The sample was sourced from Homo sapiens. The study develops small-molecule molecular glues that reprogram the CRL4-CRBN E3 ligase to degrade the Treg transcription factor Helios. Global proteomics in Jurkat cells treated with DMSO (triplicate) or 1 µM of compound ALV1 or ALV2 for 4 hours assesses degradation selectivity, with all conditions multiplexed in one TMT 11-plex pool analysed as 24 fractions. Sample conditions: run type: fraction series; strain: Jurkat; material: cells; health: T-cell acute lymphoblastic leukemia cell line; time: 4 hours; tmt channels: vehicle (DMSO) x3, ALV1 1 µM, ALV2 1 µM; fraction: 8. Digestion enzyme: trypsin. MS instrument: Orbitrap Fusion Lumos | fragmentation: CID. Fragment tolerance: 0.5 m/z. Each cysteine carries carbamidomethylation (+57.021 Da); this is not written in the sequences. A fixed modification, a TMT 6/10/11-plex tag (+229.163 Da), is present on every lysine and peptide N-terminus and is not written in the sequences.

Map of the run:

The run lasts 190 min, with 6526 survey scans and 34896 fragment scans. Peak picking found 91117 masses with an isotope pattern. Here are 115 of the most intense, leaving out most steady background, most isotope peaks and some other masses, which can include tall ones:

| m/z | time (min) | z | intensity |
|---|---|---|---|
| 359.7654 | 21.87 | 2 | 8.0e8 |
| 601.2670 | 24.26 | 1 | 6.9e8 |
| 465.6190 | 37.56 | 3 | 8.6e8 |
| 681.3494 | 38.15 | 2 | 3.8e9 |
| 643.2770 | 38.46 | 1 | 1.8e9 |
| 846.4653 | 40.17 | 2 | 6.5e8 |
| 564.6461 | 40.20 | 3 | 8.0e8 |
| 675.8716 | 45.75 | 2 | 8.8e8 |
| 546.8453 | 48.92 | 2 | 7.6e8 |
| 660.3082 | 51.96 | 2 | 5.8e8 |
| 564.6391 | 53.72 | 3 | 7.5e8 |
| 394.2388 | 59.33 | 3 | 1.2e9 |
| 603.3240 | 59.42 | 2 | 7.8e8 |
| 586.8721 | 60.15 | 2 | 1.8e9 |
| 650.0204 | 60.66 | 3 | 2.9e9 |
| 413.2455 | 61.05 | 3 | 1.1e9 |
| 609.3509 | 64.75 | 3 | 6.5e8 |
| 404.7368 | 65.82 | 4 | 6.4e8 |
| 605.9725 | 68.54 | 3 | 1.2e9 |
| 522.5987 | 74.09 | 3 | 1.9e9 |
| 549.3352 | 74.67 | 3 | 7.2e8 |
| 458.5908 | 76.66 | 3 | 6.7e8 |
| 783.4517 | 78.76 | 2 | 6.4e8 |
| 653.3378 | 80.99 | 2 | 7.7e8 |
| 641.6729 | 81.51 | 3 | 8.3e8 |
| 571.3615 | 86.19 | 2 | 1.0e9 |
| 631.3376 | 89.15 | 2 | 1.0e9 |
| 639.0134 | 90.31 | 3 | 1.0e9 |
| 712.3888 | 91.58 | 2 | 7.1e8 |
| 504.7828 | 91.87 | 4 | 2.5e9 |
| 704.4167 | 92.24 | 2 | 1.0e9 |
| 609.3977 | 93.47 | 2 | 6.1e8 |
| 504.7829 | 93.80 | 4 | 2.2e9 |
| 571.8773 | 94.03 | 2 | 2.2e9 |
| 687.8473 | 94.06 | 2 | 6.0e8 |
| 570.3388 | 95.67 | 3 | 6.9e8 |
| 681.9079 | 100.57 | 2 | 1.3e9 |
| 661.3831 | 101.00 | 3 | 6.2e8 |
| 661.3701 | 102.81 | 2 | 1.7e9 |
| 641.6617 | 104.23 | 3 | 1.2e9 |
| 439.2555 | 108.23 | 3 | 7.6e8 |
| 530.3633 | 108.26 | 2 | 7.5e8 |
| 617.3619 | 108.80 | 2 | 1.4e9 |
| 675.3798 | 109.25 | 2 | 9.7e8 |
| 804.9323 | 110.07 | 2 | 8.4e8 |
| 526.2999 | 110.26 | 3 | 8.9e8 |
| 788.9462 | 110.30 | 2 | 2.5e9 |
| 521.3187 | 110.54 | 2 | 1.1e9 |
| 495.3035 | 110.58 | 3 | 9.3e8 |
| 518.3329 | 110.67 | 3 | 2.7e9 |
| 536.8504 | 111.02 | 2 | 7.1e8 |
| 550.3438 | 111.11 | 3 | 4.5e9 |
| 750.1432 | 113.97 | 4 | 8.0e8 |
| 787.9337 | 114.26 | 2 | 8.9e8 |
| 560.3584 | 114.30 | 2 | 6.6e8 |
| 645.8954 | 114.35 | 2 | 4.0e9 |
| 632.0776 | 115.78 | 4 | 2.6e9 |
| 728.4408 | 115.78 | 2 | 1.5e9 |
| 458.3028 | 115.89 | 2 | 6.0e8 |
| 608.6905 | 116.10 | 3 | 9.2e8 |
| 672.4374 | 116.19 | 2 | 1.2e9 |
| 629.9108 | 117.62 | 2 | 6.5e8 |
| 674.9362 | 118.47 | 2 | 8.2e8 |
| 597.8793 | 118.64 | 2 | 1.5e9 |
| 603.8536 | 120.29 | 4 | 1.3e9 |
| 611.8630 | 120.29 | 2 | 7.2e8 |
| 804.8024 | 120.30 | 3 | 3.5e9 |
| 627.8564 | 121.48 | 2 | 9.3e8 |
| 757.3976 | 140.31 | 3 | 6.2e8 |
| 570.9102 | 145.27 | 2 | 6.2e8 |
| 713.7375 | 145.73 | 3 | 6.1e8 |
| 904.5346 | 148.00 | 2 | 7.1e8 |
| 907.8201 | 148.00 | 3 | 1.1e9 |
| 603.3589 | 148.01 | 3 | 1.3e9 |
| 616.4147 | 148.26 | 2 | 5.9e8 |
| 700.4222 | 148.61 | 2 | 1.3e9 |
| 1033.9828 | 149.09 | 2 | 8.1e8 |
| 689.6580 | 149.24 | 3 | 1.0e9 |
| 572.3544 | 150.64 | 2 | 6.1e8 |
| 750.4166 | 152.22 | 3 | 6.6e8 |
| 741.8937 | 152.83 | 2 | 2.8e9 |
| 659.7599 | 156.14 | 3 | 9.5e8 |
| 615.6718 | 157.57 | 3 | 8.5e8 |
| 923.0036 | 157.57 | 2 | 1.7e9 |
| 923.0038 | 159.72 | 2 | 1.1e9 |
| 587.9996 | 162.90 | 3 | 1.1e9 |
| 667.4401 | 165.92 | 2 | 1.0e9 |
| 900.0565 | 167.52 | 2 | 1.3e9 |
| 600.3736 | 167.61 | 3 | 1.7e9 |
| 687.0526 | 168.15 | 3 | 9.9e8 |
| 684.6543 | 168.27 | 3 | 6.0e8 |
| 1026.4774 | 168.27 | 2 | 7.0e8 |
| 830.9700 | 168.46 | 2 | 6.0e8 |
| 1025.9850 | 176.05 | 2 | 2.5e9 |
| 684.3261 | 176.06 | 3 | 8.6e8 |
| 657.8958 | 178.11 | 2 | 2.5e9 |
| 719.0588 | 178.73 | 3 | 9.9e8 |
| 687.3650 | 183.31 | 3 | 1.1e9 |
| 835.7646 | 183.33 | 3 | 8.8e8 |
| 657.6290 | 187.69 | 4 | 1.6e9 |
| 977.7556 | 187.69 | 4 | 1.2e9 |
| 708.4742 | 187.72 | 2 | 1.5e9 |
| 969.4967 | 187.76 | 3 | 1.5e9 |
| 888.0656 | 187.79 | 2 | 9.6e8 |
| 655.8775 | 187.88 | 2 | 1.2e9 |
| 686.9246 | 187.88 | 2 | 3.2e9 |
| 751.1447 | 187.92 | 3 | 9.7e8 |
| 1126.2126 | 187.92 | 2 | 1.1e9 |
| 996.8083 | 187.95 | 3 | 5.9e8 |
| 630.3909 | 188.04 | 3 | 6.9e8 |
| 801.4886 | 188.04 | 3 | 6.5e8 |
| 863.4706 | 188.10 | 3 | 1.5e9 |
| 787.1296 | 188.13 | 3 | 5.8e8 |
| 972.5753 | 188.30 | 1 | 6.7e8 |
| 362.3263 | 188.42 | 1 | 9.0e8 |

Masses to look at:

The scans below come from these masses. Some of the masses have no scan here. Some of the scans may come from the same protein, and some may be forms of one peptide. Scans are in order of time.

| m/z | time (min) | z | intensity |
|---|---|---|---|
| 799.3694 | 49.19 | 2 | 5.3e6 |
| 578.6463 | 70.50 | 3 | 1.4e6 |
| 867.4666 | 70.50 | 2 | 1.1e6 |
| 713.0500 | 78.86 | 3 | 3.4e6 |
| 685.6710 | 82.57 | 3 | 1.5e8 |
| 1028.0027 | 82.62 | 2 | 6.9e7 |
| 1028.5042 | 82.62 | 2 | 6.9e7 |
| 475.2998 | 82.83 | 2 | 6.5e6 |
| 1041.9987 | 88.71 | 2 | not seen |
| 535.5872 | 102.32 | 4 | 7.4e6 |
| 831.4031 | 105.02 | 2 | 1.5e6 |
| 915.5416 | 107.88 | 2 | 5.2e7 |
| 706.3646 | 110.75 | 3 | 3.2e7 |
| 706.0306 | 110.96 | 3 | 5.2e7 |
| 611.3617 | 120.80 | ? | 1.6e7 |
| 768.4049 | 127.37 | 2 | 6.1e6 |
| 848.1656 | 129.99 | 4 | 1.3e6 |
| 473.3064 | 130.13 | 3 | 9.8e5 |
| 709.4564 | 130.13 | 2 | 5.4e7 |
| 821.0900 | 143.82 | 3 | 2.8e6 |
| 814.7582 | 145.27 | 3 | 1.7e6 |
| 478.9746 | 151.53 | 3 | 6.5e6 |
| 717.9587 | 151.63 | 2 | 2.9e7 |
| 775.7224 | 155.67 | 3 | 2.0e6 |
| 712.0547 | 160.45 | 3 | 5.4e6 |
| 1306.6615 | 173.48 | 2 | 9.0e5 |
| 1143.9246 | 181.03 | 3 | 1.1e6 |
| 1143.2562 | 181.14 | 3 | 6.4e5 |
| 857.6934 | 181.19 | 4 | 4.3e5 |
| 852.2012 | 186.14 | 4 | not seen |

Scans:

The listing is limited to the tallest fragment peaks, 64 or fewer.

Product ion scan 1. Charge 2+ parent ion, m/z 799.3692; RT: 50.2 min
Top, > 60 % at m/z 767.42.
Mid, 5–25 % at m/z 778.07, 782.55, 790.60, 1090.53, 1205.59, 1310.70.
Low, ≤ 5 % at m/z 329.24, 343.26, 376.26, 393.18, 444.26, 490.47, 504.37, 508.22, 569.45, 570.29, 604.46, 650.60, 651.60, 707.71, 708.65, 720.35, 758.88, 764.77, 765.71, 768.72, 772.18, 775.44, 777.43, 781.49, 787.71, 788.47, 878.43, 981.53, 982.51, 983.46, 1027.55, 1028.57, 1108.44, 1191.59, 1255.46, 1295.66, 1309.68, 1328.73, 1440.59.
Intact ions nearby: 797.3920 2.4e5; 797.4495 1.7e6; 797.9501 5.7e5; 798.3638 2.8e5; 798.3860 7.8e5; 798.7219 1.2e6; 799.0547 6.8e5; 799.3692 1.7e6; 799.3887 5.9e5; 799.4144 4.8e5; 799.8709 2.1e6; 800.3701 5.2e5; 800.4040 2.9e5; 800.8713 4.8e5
Annotation: 393.18 = y(3) | 508.22 = y(4) | 1255.46 = y(10) | 878.43 = b(5) | 1090.53 = b(7) | 1205.59 = b(8) | 790.60 = parent-18^2+
Candidate: IFNCNPDDM[Oxidation]AR (fairly high)

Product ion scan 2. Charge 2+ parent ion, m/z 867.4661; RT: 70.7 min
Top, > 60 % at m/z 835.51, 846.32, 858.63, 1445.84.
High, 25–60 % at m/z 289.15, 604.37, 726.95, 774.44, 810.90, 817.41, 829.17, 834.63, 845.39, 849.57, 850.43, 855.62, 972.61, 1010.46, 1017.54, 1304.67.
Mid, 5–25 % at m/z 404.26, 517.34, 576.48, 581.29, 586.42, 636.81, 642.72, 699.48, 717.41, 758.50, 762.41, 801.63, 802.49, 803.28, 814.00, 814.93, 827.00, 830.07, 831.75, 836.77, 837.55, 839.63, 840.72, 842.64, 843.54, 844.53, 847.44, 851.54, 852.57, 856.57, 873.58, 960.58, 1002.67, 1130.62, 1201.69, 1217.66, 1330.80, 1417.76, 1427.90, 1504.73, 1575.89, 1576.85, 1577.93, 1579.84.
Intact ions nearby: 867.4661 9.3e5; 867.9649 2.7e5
Annotation: 289.15 = y(2) | 404.26 = y(3) | 762.41 = y(7) | 960.58 = y(9) | 1017.54 = y(10) | 1130.62 = y(11) | 1217.66 = y(12) | 1304.67 = y(13) | 1417.76 = y(14) | 517.34 = b(3) | 717.41 = b(5) | 774.44 = b(6) | 873.58 = b(7) | 972.61 = b(8) | 1201.69 = b(11) | 1330.80 = b(12) | 1445.84 = b(13) | 586.42 = b(4)-18 | 699.48 = b(5)-18 | 855.62 = b(7)-18 | 576.48 = a(4) | 604.37 = b(4) or y(5) | 858.63 = parent-18^2+ | 856.57 = b(7)-18 isotope
Candidate: SISSIGVVGTAEDNR (high)

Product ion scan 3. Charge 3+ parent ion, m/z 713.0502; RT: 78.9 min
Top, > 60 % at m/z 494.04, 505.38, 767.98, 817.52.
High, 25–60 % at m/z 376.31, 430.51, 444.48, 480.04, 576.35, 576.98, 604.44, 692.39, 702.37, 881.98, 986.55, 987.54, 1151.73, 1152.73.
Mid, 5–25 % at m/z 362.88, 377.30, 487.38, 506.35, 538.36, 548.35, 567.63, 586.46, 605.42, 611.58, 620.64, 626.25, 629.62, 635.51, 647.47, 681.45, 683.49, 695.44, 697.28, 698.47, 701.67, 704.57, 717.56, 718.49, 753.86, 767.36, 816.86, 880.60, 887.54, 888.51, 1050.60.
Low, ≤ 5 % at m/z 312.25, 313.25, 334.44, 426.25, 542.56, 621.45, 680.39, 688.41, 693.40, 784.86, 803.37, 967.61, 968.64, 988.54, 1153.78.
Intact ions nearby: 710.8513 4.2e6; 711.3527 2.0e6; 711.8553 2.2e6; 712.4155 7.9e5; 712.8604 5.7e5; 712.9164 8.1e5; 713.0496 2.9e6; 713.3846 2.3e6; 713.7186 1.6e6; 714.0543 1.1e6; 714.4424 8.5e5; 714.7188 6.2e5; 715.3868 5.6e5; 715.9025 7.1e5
Annotation: 376.31 = y(1) | 505.38 = y(2) | 604.44 = y(3) | 717.56 = y(4) | 880.60 = y(5) | 967.61 = y(6) | 1151.73 = y(8) | 576.35 = y(8)^2+ | 626.25 = y(9)^2+ | 538.36 = b(3) | 334.44 = b(4)^2+ | 362.88 = b(5)^2+ | 887.54 = b(6) | 444.48 = b(6)^2+ | 986.55 = b(7) | 494.04 = b(7)^2+ | 542.56 = b(8)^2+ | 629.62 = b(10)^2+ | 767.36 = b(12)^2+ | 816.86 = b(13)^2+ | 487.38 = y(2)-18 | 377.30 = y(1) isotope | 506.35 = y(2) isotope | 605.42 = y(3) isotope
Candidate: NGHEGYVPSSYLVEK (high)

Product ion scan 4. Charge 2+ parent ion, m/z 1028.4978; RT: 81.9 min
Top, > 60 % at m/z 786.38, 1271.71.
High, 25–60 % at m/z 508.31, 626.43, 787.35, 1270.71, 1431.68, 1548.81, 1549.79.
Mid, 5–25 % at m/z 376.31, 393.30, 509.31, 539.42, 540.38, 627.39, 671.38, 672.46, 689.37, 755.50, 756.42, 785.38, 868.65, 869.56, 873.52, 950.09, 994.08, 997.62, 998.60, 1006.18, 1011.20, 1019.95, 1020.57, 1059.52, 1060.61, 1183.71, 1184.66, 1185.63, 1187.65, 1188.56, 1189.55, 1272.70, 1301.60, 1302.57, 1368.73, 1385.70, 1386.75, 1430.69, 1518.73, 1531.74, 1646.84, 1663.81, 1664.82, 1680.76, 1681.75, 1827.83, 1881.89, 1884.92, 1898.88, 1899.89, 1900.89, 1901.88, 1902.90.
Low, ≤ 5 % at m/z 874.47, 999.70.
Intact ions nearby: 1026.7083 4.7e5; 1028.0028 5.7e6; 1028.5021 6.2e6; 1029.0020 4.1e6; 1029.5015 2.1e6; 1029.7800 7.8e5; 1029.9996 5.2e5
Annotation: 376.31 = y(1) | 539.42 = y(2) | 626.43 = y(3) | 755.50 = y(4) | 868.65 = y(5) | 997.62 = y(6) | 1183.71 = y(8) | 1270.71 = y(9) | 1385.70 = y(10) | 1548.81 = y(11) | 1663.81 = y(12) | 393.30 = b(1) | 508.31 = b(2) | 671.38 = b(3) | 786.38 = b(4) | 873.52 = b(5) | 1059.52 = b(7) | 1188.56 = b(8) | 1301.60 = b(9) | 1430.69 = b(10) | 1680.76 = b(12) | 1368.73 = y(10)-17 | 1531.74 = y(11)-17 | 1646.84 = y(12)-17 | 509.31 = b(2) isotope | 787.35 = b(4) isotope | 874.47 = b(5) isotope | 1060.61 = b(7) isotope | 1189.55 = b(8) isotope
Candidate: YDYN[Deamidated]SGEELESYK (high)

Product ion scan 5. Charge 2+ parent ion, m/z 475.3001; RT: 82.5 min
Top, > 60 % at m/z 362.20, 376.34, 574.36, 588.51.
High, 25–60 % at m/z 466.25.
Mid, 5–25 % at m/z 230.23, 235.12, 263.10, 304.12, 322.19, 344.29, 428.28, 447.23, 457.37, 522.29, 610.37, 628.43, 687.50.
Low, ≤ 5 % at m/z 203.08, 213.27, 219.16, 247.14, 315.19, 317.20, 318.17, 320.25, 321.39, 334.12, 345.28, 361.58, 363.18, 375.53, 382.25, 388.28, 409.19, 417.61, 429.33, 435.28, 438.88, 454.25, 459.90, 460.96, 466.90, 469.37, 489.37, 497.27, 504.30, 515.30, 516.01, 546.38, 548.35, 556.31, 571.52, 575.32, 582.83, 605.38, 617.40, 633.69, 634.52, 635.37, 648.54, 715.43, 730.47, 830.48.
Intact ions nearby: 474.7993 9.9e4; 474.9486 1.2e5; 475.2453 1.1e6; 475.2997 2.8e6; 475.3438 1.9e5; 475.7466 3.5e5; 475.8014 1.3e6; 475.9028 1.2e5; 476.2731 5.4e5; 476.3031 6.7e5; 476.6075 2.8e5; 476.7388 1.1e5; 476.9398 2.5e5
Annotation: no assignments
Candidate: unidentified

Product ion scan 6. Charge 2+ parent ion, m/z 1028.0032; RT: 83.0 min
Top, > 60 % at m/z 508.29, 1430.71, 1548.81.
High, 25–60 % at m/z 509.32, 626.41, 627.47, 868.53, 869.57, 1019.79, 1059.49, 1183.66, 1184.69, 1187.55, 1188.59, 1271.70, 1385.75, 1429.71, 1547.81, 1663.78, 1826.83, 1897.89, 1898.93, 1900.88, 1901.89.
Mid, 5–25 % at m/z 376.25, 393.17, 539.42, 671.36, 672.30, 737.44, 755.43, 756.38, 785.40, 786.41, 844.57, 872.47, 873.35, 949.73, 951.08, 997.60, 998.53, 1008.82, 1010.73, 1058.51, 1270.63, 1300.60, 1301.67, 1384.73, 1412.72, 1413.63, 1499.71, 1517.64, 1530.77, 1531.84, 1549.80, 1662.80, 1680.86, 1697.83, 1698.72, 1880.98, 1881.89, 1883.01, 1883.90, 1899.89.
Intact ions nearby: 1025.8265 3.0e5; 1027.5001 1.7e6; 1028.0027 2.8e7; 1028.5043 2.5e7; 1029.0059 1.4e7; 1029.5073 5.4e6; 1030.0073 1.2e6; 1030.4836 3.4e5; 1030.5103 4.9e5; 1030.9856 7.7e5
Against scan 4, this peptide measures about 0.99 Da lighter. Shared peaks include that scan's y(1), y(2), y(3), y(4), y(5), y(6), y(8) and y(9).
Annotation: 376.25 = y(1) | 539.42 = y(2) | 626.41 = y(3) | 755.43 = y(4) | 868.53 = y(5) | 997.60 = y(6) | 1183.66 = y(8) | 1270.63 = y(9) | 1384.73 = y(10) | 1547.81 = y(11) | 1662.80 = y(12) | 393.17 = b(1) | 508.29 = b(2) | 671.36 = b(3) | 785.40 = b(4) | 872.47 = b(5) | 1058.51 = b(7) | 1187.55 = b(8) | 1300.60 = b(9) | 1429.71 = b(10) | 737.44 = y(4)-18 | 1530.77 = y(11)-17 | 1412.72 = b(10)-17 | 1499.71 = b(11)-17 | 844.57 = a(5) | 509.32 = b(2) isotope | 672.30 = b(3) isotope | 756.38 = y(4) isotope | 1531.84 = y(11)-17 isotope
Candidate: YDYNSGEELESYK (high)

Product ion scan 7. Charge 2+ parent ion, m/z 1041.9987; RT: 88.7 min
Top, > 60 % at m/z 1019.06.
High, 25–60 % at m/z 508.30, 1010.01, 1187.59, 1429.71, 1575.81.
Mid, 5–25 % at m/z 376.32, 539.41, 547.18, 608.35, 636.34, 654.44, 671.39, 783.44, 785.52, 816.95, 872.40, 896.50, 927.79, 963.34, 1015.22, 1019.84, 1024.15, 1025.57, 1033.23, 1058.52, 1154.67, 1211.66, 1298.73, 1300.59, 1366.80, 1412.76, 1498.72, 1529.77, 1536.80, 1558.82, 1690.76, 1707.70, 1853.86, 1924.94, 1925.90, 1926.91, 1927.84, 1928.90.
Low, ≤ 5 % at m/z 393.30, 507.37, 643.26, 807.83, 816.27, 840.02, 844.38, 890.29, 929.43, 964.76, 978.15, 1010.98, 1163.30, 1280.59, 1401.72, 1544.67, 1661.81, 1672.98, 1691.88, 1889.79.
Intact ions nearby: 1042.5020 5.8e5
Relative to scan 6, the neutral mass is about 27.99 Da heavier. Shared peaks include scan 6's b(4), b(5), b(7), b(8), b(9), b(10), y(1) and y(2). Shifted by that mass: scan 6's y(3) to 654.44, y(4) to 783.44, y(5) to 896.50, y(6) to 1025.57, y(8) to 1211.66.
Annotation: 376.32 = y(1) | 539.41 = y(2) | 654.44 = y(3) | 783.44 = y(4) | 896.50 = y(5) | 1025.57 = y(6) | 1154.67 = y(7) | 1211.66 = y(8) | 1298.73 = y(9) | 1412.76 = y(10) | 1575.81 = y(11) | 393.30 = b(1) | 508.30 = b(2) | 671.39 = b(3) | 785.52 = b(4) | 872.40 = b(5) | 929.43 = b(6) | 1058.52 = b(7) | 1187.59 = b(8) | 1300.59 = b(9) | 1429.71 = b(10) | 1544.67 = b(11) | 1707.70 = b(12) | 636.34 = y(3)-18 | 1280.59 = y(9)-18 | 1558.82 = y(11)-17 | 643.26 = a(3) | 844.38 = a(5) | 1401.72 = a(10) | 1690.76 = y(12) or b(12)-17 | 1033.23 = parent-18^2+
Candidate: YDYNSGEELES[Formyl]YK (fairly high)

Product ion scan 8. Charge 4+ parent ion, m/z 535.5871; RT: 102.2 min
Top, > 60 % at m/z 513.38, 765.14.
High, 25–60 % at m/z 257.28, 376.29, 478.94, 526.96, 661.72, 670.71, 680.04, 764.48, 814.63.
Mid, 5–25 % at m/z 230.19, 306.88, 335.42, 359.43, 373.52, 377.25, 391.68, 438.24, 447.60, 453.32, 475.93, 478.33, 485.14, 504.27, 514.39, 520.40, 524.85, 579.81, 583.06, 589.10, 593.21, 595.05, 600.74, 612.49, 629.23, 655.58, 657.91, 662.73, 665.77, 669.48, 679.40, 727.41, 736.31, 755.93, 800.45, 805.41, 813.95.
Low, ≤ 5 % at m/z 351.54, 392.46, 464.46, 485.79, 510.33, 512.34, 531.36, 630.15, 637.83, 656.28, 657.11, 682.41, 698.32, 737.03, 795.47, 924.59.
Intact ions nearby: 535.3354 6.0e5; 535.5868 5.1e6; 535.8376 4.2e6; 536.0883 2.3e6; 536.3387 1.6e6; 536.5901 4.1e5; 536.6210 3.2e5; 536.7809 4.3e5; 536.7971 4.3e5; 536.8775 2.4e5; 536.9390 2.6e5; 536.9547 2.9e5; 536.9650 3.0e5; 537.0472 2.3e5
Annotation: 376.29 = y(1) | 513.38 = y(2) | 257.28 = y(2)^2+ | 612.49 = y(3) | 669.48 = y(4) | 335.42 = y(4)^2+ | 593.21 = y(9)^2+ | 373.52 = b(3)^2+ | 478.33 = b(5)^2+ | 526.96 = b(6)^2+ | 600.74 = b(7)^2+ | 629.23 = b(8)^2+ | 679.40 = b(9)^2+ | 736.31 = b(10)^2+ | 813.95 = b(12)^2+ | 589.10 = b(13)^3+ | 670.71 = b(9)-18^2+ | 764.48 = b(11)^2+ or y(5)-18 | 377.25 = y(1) isotope | 514.39 = y(2) isotope
Candidate: TGKPLPFGTLGVHK (high)

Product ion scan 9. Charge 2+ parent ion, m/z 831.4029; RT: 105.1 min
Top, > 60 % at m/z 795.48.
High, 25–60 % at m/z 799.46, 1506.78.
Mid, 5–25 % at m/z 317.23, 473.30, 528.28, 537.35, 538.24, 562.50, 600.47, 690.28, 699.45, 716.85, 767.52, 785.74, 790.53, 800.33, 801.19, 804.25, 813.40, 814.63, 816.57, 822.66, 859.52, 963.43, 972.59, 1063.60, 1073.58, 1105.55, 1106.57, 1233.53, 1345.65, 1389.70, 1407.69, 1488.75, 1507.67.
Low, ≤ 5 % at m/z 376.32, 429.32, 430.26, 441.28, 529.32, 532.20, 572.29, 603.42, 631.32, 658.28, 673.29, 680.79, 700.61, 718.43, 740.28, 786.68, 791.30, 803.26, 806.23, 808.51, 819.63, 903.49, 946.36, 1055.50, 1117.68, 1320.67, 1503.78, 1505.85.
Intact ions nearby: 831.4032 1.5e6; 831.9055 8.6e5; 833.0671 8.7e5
Annotation: 429.32 = y(4) | 690.28 = y(6) | 963.43 = y(8) | 1345.65 = y(11) | 317.23 = b(1) | 600.47 = b(3) | 699.45 = b(4) | 859.52 = b(5) | 972.59 = b(6) | 1073.58 = b(7) | 1233.53 = b(8) | 1320.67 = b(9) | 1407.69 = b(10) | 1506.78 = b(11) | 473.30 = y(8)-18^2+ | 1055.50 = b(7)-18 | 1389.70 = b(10)-18 | 1488.75 = b(11)-18 | 822.66 = parent-18^2+ | 700.61 = b(4) isotope | 1507.67 = b(11) isotope
Candidate: SPWVCLTCSSVH (high)

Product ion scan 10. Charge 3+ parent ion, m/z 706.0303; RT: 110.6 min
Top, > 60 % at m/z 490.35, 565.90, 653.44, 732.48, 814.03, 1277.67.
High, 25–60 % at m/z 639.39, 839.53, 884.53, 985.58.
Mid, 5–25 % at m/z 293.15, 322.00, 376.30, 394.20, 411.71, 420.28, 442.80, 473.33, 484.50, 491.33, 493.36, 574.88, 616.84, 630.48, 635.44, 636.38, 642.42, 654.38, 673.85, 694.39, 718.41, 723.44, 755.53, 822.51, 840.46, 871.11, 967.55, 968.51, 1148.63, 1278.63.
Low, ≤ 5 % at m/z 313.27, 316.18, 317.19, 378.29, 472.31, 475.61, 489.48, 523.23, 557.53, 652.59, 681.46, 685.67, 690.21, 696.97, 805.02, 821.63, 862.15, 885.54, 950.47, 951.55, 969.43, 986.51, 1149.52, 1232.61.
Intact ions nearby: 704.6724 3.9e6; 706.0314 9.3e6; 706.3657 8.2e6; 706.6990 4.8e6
Annotation: 376.30 = y(1) | 490.35 = y(2) | 653.44 = y(3) | 839.53 = y(4) | 420.28 = y(4)^2+ | 968.51 = y(5) | 1232.61 = y(7) | 616.84 = y(7)^2+ | 681.46 = y(8)^2+ | 642.42 = b(4) | 755.53 = b(5) | 884.53 = b(6) | 442.80 = b(6)^2+ | 985.58 = b(7) | 493.36 = b(7)^2+ | 1148.63 = b(8) | 574.88 = b(8)^2+ | 1277.67 = b(9) | 639.39 = b(9)^2+ | 732.48 = b(10)^2+ | 814.03 = b(11)^2+ | 871.11 = b(12)^2+ | 472.31 = y(2)-18 | 473.33 = y(2)-17 | 635.44 = y(3)-18 | 636.38 = y(3)-17 | 822.51 = y(4)-17 | 950.47 = y(5)-18 | 951.55 = y(5)-17 | 967.55 = b(7)-18 | 484.50 = b(7)-18^2+ | 565.90 = b(8)-18^2+ | 630.48 = b(9)-18^2+ | 723.44 = b(10)-18^2+ | 805.02 = b(11)-18^2+ | 491.33 = y(2) isotope | 654.38 = y(3) isotope | 840.46 = y(4) isotope | 885.54 = b(6) isotope | 969.43 = y(5) isotope | 986.51 = b(7) isotope | 1149.52 = b(8) isotope | 1278.63 = b(9) isotope
Candidate: SPNNLETYEWYNK (high)

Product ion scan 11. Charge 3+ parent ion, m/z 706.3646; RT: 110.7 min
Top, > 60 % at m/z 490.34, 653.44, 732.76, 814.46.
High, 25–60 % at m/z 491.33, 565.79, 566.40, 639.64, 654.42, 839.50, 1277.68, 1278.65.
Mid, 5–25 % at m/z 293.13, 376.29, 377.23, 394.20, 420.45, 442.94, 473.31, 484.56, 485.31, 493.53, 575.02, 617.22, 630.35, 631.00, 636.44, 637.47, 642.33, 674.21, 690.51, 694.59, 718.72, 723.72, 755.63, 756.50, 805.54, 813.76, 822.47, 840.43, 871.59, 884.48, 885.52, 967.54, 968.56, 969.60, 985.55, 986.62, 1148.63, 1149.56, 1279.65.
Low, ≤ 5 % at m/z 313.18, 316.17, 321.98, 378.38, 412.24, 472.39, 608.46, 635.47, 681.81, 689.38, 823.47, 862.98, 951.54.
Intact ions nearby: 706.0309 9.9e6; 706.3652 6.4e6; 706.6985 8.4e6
Annotation: 376.29 = y(1) | 490.34 = y(2) | 653.44 = y(3) | 839.50 = y(4) | 420.45 = y(4)^2+ | 968.56 = y(5) | 566.40 = y(6)^2+ | 617.22 = y(7)^2+ | 642.33 = b(4) | 884.48 = b(6) | 442.94 = b(6)^2+ | 985.55 = b(7) | 493.53 = b(7)^2+ | 1148.63 = b(8) | 575.02 = b(8)^2+ | 1277.68 = b(9) | 639.64 = b(9)^2+ | 732.76 = b(10)^2+ | 813.76 = b(11)^2+ | 472.39 = y(2)-18 | 473.31 = y(2)-17 | 635.47 = y(3)-18 | 636.44 = y(3)-17 | 822.47 = y(4)-17 | 951.54 = y(5)-17 | 967.54 = b(7)-18 | 565.79 = b(8)-18^2+ | 630.35 = b(9)-18^2+ | 484.56 = b(7)-18^2+ or y(5)^2+ | 377.23 = y(1) isotope | 491.33 = y(2) isotope | 654.42 = y(3) isotope | 823.47 = y(4)-17 isotope | 840.43 = y(4) isotope | 885.52 = b(6) isotope | 969.60 = y(5) isotope
Candidate: SPNNLETYEWYNK selected as M+1 (high)

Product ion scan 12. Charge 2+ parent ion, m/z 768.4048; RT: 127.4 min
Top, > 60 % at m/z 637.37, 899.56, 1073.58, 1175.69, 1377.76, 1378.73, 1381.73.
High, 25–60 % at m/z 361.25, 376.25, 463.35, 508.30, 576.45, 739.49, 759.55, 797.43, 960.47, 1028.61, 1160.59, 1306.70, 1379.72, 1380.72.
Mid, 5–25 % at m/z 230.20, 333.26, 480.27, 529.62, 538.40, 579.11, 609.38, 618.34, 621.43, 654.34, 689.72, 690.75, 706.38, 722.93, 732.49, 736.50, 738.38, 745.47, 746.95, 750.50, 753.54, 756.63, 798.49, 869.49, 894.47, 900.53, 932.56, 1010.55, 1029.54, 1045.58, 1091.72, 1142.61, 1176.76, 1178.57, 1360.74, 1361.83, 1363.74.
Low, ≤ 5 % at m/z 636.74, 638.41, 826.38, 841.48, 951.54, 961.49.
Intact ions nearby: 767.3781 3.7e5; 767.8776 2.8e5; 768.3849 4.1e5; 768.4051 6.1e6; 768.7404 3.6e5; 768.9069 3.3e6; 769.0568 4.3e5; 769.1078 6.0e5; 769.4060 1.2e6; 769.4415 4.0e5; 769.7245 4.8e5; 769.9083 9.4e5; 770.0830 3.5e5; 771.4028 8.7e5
Annotation: 376.25 = y(1) | 463.35 = y(2) | 576.45 = y(3) | 739.49 = y(4) | 899.56 = y(5) | 1028.61 = y(6) | 1175.69 = y(7) | 361.25 = b(1) | 508.30 = b(2) | 637.37 = b(3) | 797.43 = b(4) | 960.47 = b(5) | 1073.58 = b(6) | 1160.59 = b(7) | 1010.55 = y(6)-18 | 1142.61 = b(7)-18 | 333.26 = a(1) | 480.27 = a(2) | 609.38 = a(3) | 932.56 = a(5) | 1045.58 = a(6) | 759.55 = parent-18^2+ | 638.41 = b(3) isotope | 798.49 = b(4) isotope | 900.53 = y(5) isotope | 961.49 = b(5) isotope | 1029.54 = y(6) isotope | 1176.76 = y(7) isotope
Candidate: MFECYLSK (high)

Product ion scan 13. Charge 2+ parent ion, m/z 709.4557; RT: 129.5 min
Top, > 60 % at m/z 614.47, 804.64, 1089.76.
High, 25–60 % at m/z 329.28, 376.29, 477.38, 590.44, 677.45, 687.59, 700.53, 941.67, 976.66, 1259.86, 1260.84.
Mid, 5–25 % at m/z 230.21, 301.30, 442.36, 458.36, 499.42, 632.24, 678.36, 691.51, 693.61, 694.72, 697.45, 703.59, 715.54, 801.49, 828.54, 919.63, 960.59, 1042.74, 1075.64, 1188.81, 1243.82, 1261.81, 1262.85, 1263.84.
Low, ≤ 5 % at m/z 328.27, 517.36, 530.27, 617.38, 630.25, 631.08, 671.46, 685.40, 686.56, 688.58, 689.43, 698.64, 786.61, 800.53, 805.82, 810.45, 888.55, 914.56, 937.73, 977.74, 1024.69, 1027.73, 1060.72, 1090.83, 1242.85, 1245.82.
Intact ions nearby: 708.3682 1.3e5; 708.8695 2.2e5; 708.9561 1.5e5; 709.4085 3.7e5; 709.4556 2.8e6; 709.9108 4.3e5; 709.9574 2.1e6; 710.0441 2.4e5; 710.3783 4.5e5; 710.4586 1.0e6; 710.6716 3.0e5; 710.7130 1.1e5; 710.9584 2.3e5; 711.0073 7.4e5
Annotation: 376.29 = y(1) | 477.38 = y(2) | 590.44 = y(3) | 703.59 = y(4) | 804.64 = y(5) | 919.63 = y(6) | 976.66 = y(7) | 1089.76 = y(8) | 329.28 = b(1) | 442.36 = b(2) | 499.42 = b(3) | 614.47 = b(4) | 715.54 = b(5) | 828.54 = b(6) | 941.67 = b(7) | 1042.74 = b(8) | 786.61 = y(5)-18 | 697.45 = b(5)-18 | 1024.69 = b(8)-18 | 301.30 = a(1) | 800.53 = a(6) | 700.53 = parent-18^2+ | 698.64 = b(5)-18 isotope | 805.82 = y(5) isotope | 977.74 = y(7) isotope | 1090.83 = y(8) isotope
Candidate: VLGDTLLTK (high)

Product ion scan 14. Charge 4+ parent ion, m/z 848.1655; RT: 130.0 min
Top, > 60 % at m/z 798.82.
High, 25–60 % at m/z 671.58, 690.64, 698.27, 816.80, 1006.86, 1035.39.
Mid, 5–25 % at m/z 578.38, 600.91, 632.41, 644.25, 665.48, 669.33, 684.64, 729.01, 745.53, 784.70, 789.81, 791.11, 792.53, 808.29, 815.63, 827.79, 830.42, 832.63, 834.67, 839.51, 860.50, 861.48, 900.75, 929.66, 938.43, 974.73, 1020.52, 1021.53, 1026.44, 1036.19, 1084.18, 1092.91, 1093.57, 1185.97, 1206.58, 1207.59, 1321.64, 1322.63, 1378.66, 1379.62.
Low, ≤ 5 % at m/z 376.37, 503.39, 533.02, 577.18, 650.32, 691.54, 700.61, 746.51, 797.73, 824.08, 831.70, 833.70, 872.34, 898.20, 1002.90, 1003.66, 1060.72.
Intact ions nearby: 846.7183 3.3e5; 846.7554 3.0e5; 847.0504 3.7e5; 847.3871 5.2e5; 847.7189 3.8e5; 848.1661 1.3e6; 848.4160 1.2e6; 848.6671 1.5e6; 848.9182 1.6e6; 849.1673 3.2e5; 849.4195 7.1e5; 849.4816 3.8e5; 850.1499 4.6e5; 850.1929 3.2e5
Annotation: 376.37 = y(1) | 578.38 = y(3) | 792.53 = y(5) | 929.66 = y(6) | 644.25 = y(9)^2+ | 700.61 = y(10)^2+ | 798.82 = y(12)^2+ | 1006.86 = y(16)^2+ | 671.58 = y(16)^3+ | 1035.39 = y(17)^2+ | 690.64 = y(17)^3+ | 1092.91 = y(18)^2+ | 729.01 = y(18)^3+ | 791.11 = y(19)^3+ | 503.39 = b(2) | 632.41 = b(3) | 745.53 = b(4) | 860.50 = b(5) | 1020.52 = b(6) | 1206.58 = b(7) | 1321.64 = b(8) | 1378.66 = b(9) | 815.63 = b(12)-18^2+ | 900.75 = y(14)^2+ or b(21)^3+ | 746.51 = b(4) isotope | 861.48 = b(5) isotope | 1021.53 = b(6) isotope | 1207.59 = b(7) isotope | 1322.63 = b(8) isotope
Candidate: CIELDCWDGPDGM[Oxidation]PVIYHGHTLTTK (high)

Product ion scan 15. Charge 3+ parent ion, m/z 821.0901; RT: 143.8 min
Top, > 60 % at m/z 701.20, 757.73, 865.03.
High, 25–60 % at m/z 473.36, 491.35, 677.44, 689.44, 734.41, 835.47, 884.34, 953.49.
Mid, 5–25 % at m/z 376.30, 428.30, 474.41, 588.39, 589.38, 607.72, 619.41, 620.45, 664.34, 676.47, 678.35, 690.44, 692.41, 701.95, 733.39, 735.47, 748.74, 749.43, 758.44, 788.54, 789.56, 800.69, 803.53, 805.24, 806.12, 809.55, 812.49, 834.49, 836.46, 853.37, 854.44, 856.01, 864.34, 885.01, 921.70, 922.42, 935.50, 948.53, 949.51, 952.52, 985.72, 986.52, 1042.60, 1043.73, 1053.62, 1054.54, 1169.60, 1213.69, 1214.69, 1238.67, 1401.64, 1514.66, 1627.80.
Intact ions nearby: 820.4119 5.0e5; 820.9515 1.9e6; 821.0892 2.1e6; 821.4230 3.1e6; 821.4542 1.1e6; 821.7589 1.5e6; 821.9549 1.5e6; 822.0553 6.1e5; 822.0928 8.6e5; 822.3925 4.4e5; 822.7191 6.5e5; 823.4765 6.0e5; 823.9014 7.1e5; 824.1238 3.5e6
Annotation: 376.30 = y(1) | 491.35 = y(2) | 619.41 = y(3) | 676.47 = y(4) | 733.39 = y(5) | 834.49 = y(6) | 692.41 = b(4) | 922.42 = b(6) | 1238.67 = b(9) | 1401.64 = b(10) | 701.20 = b(10)^2+ | 1514.66 = b(11) | 757.73 = b(11)^2+ | 1627.80 = b(12) | 865.03 = b(13)^2+ | 473.36 = y(2)-18 | 1042.60 = y(8)-18 | 856.01 = b(13)-18^2+ | 884.34 = b(14)-18^2+ | 664.34 = a(4)
Candidate: TVDFTQ[Deamidated]DSNYLLTGGQDK (low) or TVDFTQDSN[Deamidated]YLLTGGQDK (low)

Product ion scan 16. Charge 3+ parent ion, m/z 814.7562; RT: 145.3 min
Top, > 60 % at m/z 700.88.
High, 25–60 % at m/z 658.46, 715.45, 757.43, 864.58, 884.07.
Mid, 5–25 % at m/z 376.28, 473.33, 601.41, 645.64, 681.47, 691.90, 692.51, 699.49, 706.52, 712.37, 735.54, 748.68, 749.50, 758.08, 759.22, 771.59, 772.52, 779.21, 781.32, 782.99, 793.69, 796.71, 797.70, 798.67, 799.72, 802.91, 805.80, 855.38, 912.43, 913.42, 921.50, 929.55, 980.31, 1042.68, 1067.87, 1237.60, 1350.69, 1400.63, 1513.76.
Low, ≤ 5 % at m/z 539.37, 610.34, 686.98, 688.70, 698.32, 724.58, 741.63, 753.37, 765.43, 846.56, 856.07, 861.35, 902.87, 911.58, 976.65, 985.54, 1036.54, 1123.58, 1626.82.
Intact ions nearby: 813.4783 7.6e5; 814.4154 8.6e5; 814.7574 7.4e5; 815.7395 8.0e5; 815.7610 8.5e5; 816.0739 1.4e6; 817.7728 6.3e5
Annotation: 376.28 = y(1) | 473.33 = y(2) | 601.41 = y(3) | 658.46 = y(4) | 715.45 = y(5) | 929.55 = y(7) | 1042.68 = y(8) | 692.51 = b(4) | 1036.54 = b(7) | 1123.58 = b(8) | 1237.60 = b(9) | 1400.63 = b(10) | 700.88 = b(10)^2+ | 1513.76 = b(11) | 757.43 = b(11)^2+ | 1626.82 = b(12) | 864.58 = b(13)^2+ | 985.54 = b(16)^2+ | 911.58 = y(7)-18 | 610.34 = b(9)-18^2+ | 691.90 = b(10)-18^2+ | 748.68 = b(11)-18^2+ | 855.38 = b(13)-18^2+ | 884.07 = b(14)-18^2+ | 976.65 = b(16)-18^2+ | 765.43 = a(5) | 912.43 = b(15)-18^2+ or y(7)-17 | 921.50 = b(6) or b(15)^2+
Candidate: TVDFTQDSNYLLTGGQD[Dehydrated]K (fairly high)

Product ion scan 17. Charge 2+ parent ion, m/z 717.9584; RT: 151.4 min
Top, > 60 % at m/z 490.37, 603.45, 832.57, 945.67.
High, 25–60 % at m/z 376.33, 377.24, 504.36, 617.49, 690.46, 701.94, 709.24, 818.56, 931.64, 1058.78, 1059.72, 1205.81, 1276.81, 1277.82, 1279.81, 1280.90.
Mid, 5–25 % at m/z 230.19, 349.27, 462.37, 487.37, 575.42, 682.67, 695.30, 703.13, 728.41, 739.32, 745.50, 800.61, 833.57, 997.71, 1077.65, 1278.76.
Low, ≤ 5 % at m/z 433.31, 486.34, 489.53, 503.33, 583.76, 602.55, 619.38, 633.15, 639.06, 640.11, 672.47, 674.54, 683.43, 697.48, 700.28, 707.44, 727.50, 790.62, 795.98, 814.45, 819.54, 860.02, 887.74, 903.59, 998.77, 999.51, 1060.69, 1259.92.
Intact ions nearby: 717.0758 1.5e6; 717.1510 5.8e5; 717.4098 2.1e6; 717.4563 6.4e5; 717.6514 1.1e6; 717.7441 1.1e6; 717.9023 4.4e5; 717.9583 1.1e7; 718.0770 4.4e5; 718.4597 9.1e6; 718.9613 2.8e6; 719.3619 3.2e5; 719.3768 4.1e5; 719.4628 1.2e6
Annotation: 376.33 = y(1) | 504.36 = y(2) | 617.49 = y(3) | 745.50 = y(4) | 832.57 = y(5) | 945.67 = y(6) | 1058.78 = y(7) | 377.24 = b(1) | 490.37 = b(2) | 603.45 = b(3) | 690.46 = b(4) | 818.56 = b(5) | 931.64 = b(6) | 486.34 = y(2)-18 | 487.37 = y(2)-17 | 727.50 = y(4)-18 | 728.41 = y(4)-17 | 814.45 = y(5)-18 | 672.47 = b(4)-18 | 800.61 = b(5)-18 | 349.27 = a(1) | 462.37 = a(2) | 575.42 = a(3) | 790.62 = a(5) | 903.59 = a(6) | 709.24 = parent-18^2+ | 819.54 = b(5) isotope | 833.57 = y(5) isotope
Candidate: FLLSQLQK (high)

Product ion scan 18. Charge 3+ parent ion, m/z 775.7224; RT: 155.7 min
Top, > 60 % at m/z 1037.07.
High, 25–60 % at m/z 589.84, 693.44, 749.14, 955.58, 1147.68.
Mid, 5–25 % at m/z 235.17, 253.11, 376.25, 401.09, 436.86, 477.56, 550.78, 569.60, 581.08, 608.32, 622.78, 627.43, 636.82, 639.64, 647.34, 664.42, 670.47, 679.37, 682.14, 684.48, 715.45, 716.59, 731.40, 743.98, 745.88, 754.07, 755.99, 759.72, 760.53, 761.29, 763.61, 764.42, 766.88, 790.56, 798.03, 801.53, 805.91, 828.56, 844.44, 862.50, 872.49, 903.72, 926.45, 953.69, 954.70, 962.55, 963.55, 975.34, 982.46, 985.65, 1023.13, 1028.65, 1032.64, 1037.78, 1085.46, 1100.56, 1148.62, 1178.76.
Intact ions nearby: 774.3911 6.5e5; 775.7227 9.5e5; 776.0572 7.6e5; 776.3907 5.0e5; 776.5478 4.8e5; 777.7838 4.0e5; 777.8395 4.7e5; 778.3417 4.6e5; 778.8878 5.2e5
Annotation: 253.11 = y(2) | 731.40 = y(5) | 982.46 = y(7) | 1178.76 = y(9) | 589.84 = y(9)^2+ | 647.34 = y(10)^2+ | 401.09 = b(2) | 627.43 = b(4) | 790.56 = b(5) | 903.72 = b(6) | 1032.64 = b(7) | 1147.68 = b(8) | 798.03 = b(12)^2+ | 862.50 = b(13)^2+ | 955.58 = b(14)^2+ | 1037.07 = b(15)^2+ | 1085.46 = b(16)^2+ | 235.17 = y(2)-18 | 1148.62 = b(8) isotope
Candidate: NGILYLEDPVNHEWYPH (high)

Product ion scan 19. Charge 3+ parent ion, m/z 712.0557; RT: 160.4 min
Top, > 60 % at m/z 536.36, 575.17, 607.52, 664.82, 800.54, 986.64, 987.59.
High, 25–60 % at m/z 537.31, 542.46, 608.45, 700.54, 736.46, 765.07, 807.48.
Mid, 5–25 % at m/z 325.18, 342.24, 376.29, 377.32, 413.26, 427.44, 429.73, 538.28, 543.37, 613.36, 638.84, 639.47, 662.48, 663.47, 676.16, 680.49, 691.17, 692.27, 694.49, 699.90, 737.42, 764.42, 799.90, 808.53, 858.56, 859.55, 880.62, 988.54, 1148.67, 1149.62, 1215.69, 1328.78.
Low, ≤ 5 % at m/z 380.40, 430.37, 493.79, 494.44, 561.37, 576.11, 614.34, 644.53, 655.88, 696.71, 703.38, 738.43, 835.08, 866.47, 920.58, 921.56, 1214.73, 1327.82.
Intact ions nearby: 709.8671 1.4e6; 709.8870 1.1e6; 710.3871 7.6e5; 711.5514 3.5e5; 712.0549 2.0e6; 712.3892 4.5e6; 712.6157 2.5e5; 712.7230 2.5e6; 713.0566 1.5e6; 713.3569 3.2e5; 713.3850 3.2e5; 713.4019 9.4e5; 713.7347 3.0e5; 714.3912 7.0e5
Annotation: 376.29 = y(1) | 536.36 = y(2) | 607.52 = y(3) | 736.46 = y(4) | 807.48 = y(5) | 920.58 = y(6) | 1148.67 = y(8) | 575.17 = y(8)^2+ | 638.84 = y(9)^2+ | 430.37 = b(2) | 561.37 = b(3) | 662.48 = b(4) | 858.56 = b(6) | 986.64 = b(7) | 493.79 = b(7)^2+ | 542.46 = b(8)^2+ | 1214.73 = b(9) | 1327.82 = b(10) | 664.82 = b(10)^2+ | 699.90 = b(11)^2+ | 764.42 = b(12)^2+ | 799.90 = b(13)^2+ | 377.32 = y(1) isotope | 537.31 = y(2) isotope | 663.47 = b(4) isotope | 808.53 = y(5) isotope | 859.55 = b(6) isotope
Candidate: SLMTPVQPMLAEACK (high)

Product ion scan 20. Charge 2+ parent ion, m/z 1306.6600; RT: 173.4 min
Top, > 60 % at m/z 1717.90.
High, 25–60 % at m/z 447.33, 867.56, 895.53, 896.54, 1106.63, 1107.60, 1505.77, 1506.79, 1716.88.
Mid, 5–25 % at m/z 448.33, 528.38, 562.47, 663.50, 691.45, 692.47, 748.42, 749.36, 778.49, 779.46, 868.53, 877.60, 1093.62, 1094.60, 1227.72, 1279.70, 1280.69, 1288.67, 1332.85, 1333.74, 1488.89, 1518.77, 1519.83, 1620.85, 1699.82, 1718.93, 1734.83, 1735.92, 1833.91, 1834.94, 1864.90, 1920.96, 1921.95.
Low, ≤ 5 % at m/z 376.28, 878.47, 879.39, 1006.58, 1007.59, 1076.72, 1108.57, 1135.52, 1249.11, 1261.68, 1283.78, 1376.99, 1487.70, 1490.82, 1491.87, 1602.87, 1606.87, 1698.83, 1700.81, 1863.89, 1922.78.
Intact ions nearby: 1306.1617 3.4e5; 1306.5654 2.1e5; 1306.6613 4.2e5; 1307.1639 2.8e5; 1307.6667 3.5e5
Annotation: 376.28 = y(1) | 447.33 = y(2) | 562.47 = y(3) | 778.49 = y(5) | 1006.58 = y(7) | 1093.62 = y(8) | 1279.70 = y(9) | 1505.77 = y(11) | 1716.88 = y(13) | 1863.89 = y(14) | 528.38 = b(3) | 748.42 = b(5) | 895.53 = b(6) | 1106.63 = b(8) | 1332.85 = b(10) | 1518.77 = b(11) | 1734.83 = b(13) | 1833.91 = b(14) | 1076.72 = y(8)-17 | 1261.68 = y(9)-18 | 1487.70 = y(11)-18 | 1488.89 = y(11)-17 | 1602.87 = y(12)-17 | 1698.83 = y(13)-18 | 1699.82 = y(13)-17 | 1717.90 = b(13)-17 | 663.50 = a(4) | 867.56 = a(6) | 1490.82 = a(11) | 691.45 = y(4) or b(4) | 877.60 = y(6) or b(6)-18 | 448.33 = y(2) isotope | 749.36 = b(5) isotope | 779.46 = y(5) isotope | 896.54 = b(6) isotope | 1007.59 = y(7) isotope | 1094.60 = y(8) isotope | 1280.69 = y(9) isotope | 1700.81 = y(13)-17 isotope | 1718.93 = b(13)-17 isotope
Candidate: LGQYGFPNPEWSEVSEDAK selected as M+1 (fairly high)

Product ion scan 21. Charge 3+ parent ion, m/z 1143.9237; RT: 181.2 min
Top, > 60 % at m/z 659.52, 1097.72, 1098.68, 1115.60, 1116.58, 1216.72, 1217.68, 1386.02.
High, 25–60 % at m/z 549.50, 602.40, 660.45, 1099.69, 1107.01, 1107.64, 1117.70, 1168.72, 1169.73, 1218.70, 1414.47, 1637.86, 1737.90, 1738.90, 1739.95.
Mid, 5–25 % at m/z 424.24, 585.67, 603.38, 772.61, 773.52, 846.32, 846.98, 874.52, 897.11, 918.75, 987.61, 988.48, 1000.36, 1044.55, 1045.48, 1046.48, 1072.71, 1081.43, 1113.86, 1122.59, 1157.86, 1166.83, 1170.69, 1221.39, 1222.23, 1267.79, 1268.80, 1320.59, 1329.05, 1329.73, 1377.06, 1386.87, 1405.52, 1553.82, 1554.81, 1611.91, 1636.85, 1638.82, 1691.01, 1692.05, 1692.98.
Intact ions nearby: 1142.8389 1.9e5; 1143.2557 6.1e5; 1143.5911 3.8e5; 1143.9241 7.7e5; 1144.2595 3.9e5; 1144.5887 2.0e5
Annotation: 602.40 = y(3) | 659.52 = y(4) | 772.61 = y(5) | 1097.72 = y(8) | 549.50 = y(8)^2+ | 1168.72 = y(9) | 1267.79 = y(10) | 1691.01 = y(13) | 846.32 = y(13)^2+ | 1107.01 = y(17)^2+ | 1221.39 = y(19)^2+ | 1116.58 = b(8) | 1217.68 = b(9) | 1637.86 = b(12) | 1738.90 = b(13) | 918.75 = b(14)^2+ | 1000.36 = b(15)^2+ | 1081.43 = b(16)^2+ | 1166.83 = b(18)^2+ | 1329.05 = b(21)^2+ | 1386.02 = b(22)^2+ | 1414.47 = b(23)^2+ | 1268.80 = y(20)-18^2+ | 1072.71 = b(16)-18^2+ | 1405.52 = b(23)-18^2+ | 603.38 = y(3) isotope | 660.45 = y(4) isotope | 773.52 = y(5) isotope | 1098.68 = y(8) isotope | 1117.70 = b(8) isotope | 1169.73 = y(9) isotope | 1218.70 = b(9) isotope | 1638.82 = b(12) isotope | 1739.95 = b(13) isotope
Candidate: ETTQN[Deamidated]ALQTPCYTPYYVAPEVLGPEK selected as M+1 (very low) or ETTQNALQ[Deamidated]TPCYTPYYVAPEVLGPEK selected as M+1 (very low) or ETTQNALQTPCYTPYYVAPEVLGPEK selected as M+2 (very low) or ETTQ[Deamidated]NALQTPCYTPYYVAPEVLGPEK selected as M+1 (very low)

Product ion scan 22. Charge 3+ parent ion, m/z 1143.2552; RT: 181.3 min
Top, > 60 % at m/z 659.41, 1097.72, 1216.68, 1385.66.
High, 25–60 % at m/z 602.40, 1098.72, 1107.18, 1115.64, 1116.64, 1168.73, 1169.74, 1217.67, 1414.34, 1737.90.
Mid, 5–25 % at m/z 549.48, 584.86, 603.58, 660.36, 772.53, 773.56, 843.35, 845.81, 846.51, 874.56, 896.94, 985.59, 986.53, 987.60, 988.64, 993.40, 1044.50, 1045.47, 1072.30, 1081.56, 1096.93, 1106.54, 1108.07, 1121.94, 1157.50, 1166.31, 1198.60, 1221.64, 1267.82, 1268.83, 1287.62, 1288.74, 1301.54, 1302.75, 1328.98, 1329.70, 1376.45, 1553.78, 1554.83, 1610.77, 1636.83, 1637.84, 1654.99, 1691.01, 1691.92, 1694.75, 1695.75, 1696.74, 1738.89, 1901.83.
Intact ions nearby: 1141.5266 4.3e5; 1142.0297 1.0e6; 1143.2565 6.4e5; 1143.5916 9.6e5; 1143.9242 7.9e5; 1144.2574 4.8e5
Annotation: 602.40 = y(3) | 659.41 = y(4) | 772.53 = y(5) | 1097.72 = y(8) | 549.48 = y(8)^2+ | 1168.73 = y(9) | 584.86 = y(9)^2+ | 1267.82 = y(10) | 1691.01 = y(13) | 896.94 = y(14)^2+ | 1106.54 = y(17)^2+ | 874.56 = b(6) | 987.60 = b(7) | 1115.64 = b(8) | 1216.68 = b(9) | 1636.83 = b(12) | 1737.90 = b(13) | 1166.31 = b(18)^2+ | 1328.98 = b(21)^2+ | 1385.66 = b(22)^2+ | 1198.60 = b(9)-18 | 1072.30 = b(16)-18^2+ | 1376.45 = b(22)-18^2+ | 603.58 = y(3) isotope | 660.36 = y(4) isotope | 773.56 = y(5) isotope | 988.64 = b(7) isotope | 1098.72 = y(8) isotope | 1116.64 = b(8) isotope | 1169.74 = y(9) isotope | 1217.67 = b(9) isotope | 1268.83 = y(10) isotope | 1637.84 = b(12) isotope | 1691.92 = y(13) isotope | 1738.89 = b(13) isotope
Candidate: ETTQNALQTPCYTPYYVAPEVLGPEK (fairly high)

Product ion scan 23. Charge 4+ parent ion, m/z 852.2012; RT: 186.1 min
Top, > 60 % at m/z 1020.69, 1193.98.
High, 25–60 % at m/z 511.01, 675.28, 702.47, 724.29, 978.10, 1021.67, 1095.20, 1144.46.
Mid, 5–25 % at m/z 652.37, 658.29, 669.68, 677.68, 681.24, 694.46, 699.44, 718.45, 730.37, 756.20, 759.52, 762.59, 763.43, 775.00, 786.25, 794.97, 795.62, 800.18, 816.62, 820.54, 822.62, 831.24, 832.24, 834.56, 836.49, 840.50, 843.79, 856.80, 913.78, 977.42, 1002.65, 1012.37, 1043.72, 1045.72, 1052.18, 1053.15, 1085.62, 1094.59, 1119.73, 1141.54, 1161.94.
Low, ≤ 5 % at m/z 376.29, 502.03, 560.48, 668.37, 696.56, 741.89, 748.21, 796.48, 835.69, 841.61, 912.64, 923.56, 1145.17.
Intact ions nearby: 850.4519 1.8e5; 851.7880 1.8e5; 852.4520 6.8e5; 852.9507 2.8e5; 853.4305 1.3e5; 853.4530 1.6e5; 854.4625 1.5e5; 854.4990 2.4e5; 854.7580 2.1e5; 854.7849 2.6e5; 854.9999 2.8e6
Annotation: 694.46 = y(6) | 795.62 = y(7) | 923.56 = y(8) | 1020.69 = y(9) | 511.01 = y(9)^2+ | 1119.73 = y(10) | 800.18 = b(11)^2+ | 856.80 = b(12)^2+ | 913.78 = b(13)^2+ | 977.42 = b(14)^2+ | 1094.59 = b(16)^2+ | 1144.46 = b(17)^2+ | 1193.98 = b(18)^2+ | 1085.62 = b(16)-18^2+ | 1012.37 = b(15)-18^2+ or b(15)-17^2+ | 796.48 = y(7) isotope | 1021.67 = y(9) isotope
Candidate: LTITQFMNHPWINQSM[Oxidation]VVPQTPLHTAR (fairly high)

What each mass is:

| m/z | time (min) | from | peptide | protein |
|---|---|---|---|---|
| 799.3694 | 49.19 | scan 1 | IFNCNPDDM[Oxidation]AR | LIG3 |
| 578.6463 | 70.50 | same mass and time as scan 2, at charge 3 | SISSIGVVGTAEDNR | DDT (or a close relative) |
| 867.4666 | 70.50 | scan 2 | SISSIGVVGTAEDNR | DDT (or a close relative) |
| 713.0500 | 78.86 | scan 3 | NGHEGYVPSSYLVEK | ITK |
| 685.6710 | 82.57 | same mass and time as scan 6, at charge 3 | YDYNSGEELESYK | STRAP |
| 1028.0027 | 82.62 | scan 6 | YDYNSGEELESYK | STRAP |
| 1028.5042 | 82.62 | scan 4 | YDYN[Deamidated]SGEELESYK | STRAP |
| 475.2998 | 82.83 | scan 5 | no label | - |
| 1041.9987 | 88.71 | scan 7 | YDYNSGEELES[Formyl]YK | STRAP |
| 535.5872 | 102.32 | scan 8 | TGKPLPFGTLGVHK | LIG3 |
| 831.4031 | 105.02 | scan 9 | SPWVCLTCSSVH | USP3 |
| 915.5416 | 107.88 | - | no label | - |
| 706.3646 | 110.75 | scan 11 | SPNNLETYEWYNK selected as M+1 | ITK |
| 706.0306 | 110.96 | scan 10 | SPNNLETYEWYNK | ITK |
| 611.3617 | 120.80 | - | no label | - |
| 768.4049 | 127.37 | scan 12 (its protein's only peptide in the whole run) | MFECYLSK | ZMYM2 (rests on one peptide) |
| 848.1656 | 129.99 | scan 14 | CIELDCWDGPDGM[Oxidation]PVIYHGHTLTTK | PLCG1 |
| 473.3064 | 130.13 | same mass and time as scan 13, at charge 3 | VLGDTLLTK | PLCG1 |
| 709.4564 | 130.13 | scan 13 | VLGDTLLTK | PLCG1 |
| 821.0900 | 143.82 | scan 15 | TVDFTQ[Deamidated]DSNYLLTGGQDK (site uncertain) | STRAP |
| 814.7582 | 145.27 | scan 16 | TVDFTQDSNYLLTGGQD[Dehydrated]K | STRAP |
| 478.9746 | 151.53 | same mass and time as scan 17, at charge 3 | FLLSQLQK | OAS2 |
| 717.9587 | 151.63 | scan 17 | FLLSQLQK | OAS2 |
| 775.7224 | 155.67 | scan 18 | NGILYLEDPVNHEWYPH | PLCG1 |
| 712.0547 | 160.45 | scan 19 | SLMTPVQPMLAEACK | LIG3 |
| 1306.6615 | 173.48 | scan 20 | LGQYGFPNPEWSEVSEDAK selected as M+1 | MAPKAPK3 |
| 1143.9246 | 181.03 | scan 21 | ETTQN[Deamidated]ALQTPCYTPYYVAPEVLGPEK selected as M+1 (uncertain) | MAPKAPK3 |
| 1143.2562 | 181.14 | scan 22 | ETTQNALQTPCYTPYYVAPEVLGPEK | MAPKAPK3 |
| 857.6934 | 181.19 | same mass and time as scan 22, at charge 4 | ETTQNALQTPCYTPYYVAPEVLGPEK | MAPKAPK3 |
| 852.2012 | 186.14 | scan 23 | LTITQFMNHPWINQSM[Oxidation]VVPQTPLHTAR | MAPKAPK3 |

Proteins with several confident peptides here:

- Scans 1, 8 and 19: 3 peptides of DNA ligase 3 (LIG3, P49916). These scans cover residues 333-343, 476-490 and 568-581 of its 1009 residues.
- Scans 3, 10 and 11: 2 peptides of Tyrosine-protein kinase ITK/TSK (ITK, Q08881). These scans cover residues 215-242 of its 620 residues.
- Scans 4, 6, 7, 15 and 16: 2 peptides of Serine-threonine kinase receptor-associated protein (STRAP, Q9Y3F4). These scans cover residues 105-122 and 250-262 of its 350 residues.
- Scans 13, 14 and 18: 3 peptides of 1-phosphatidylinositol 4,5-bisphosphate phosphodiesterase gamma-1 (PLCG1, P19174). These scans cover residues 363-387, 432-440 and 492-508 of its 1290 residues.
- Scans 20, 21, 22 and 23: 3 peptides of MAP kinase-activated protein kinase 3 (MAPKAPK3, Q16644). These scans cover residues 193-218, 260-278 and 293-319 of its 382 residues.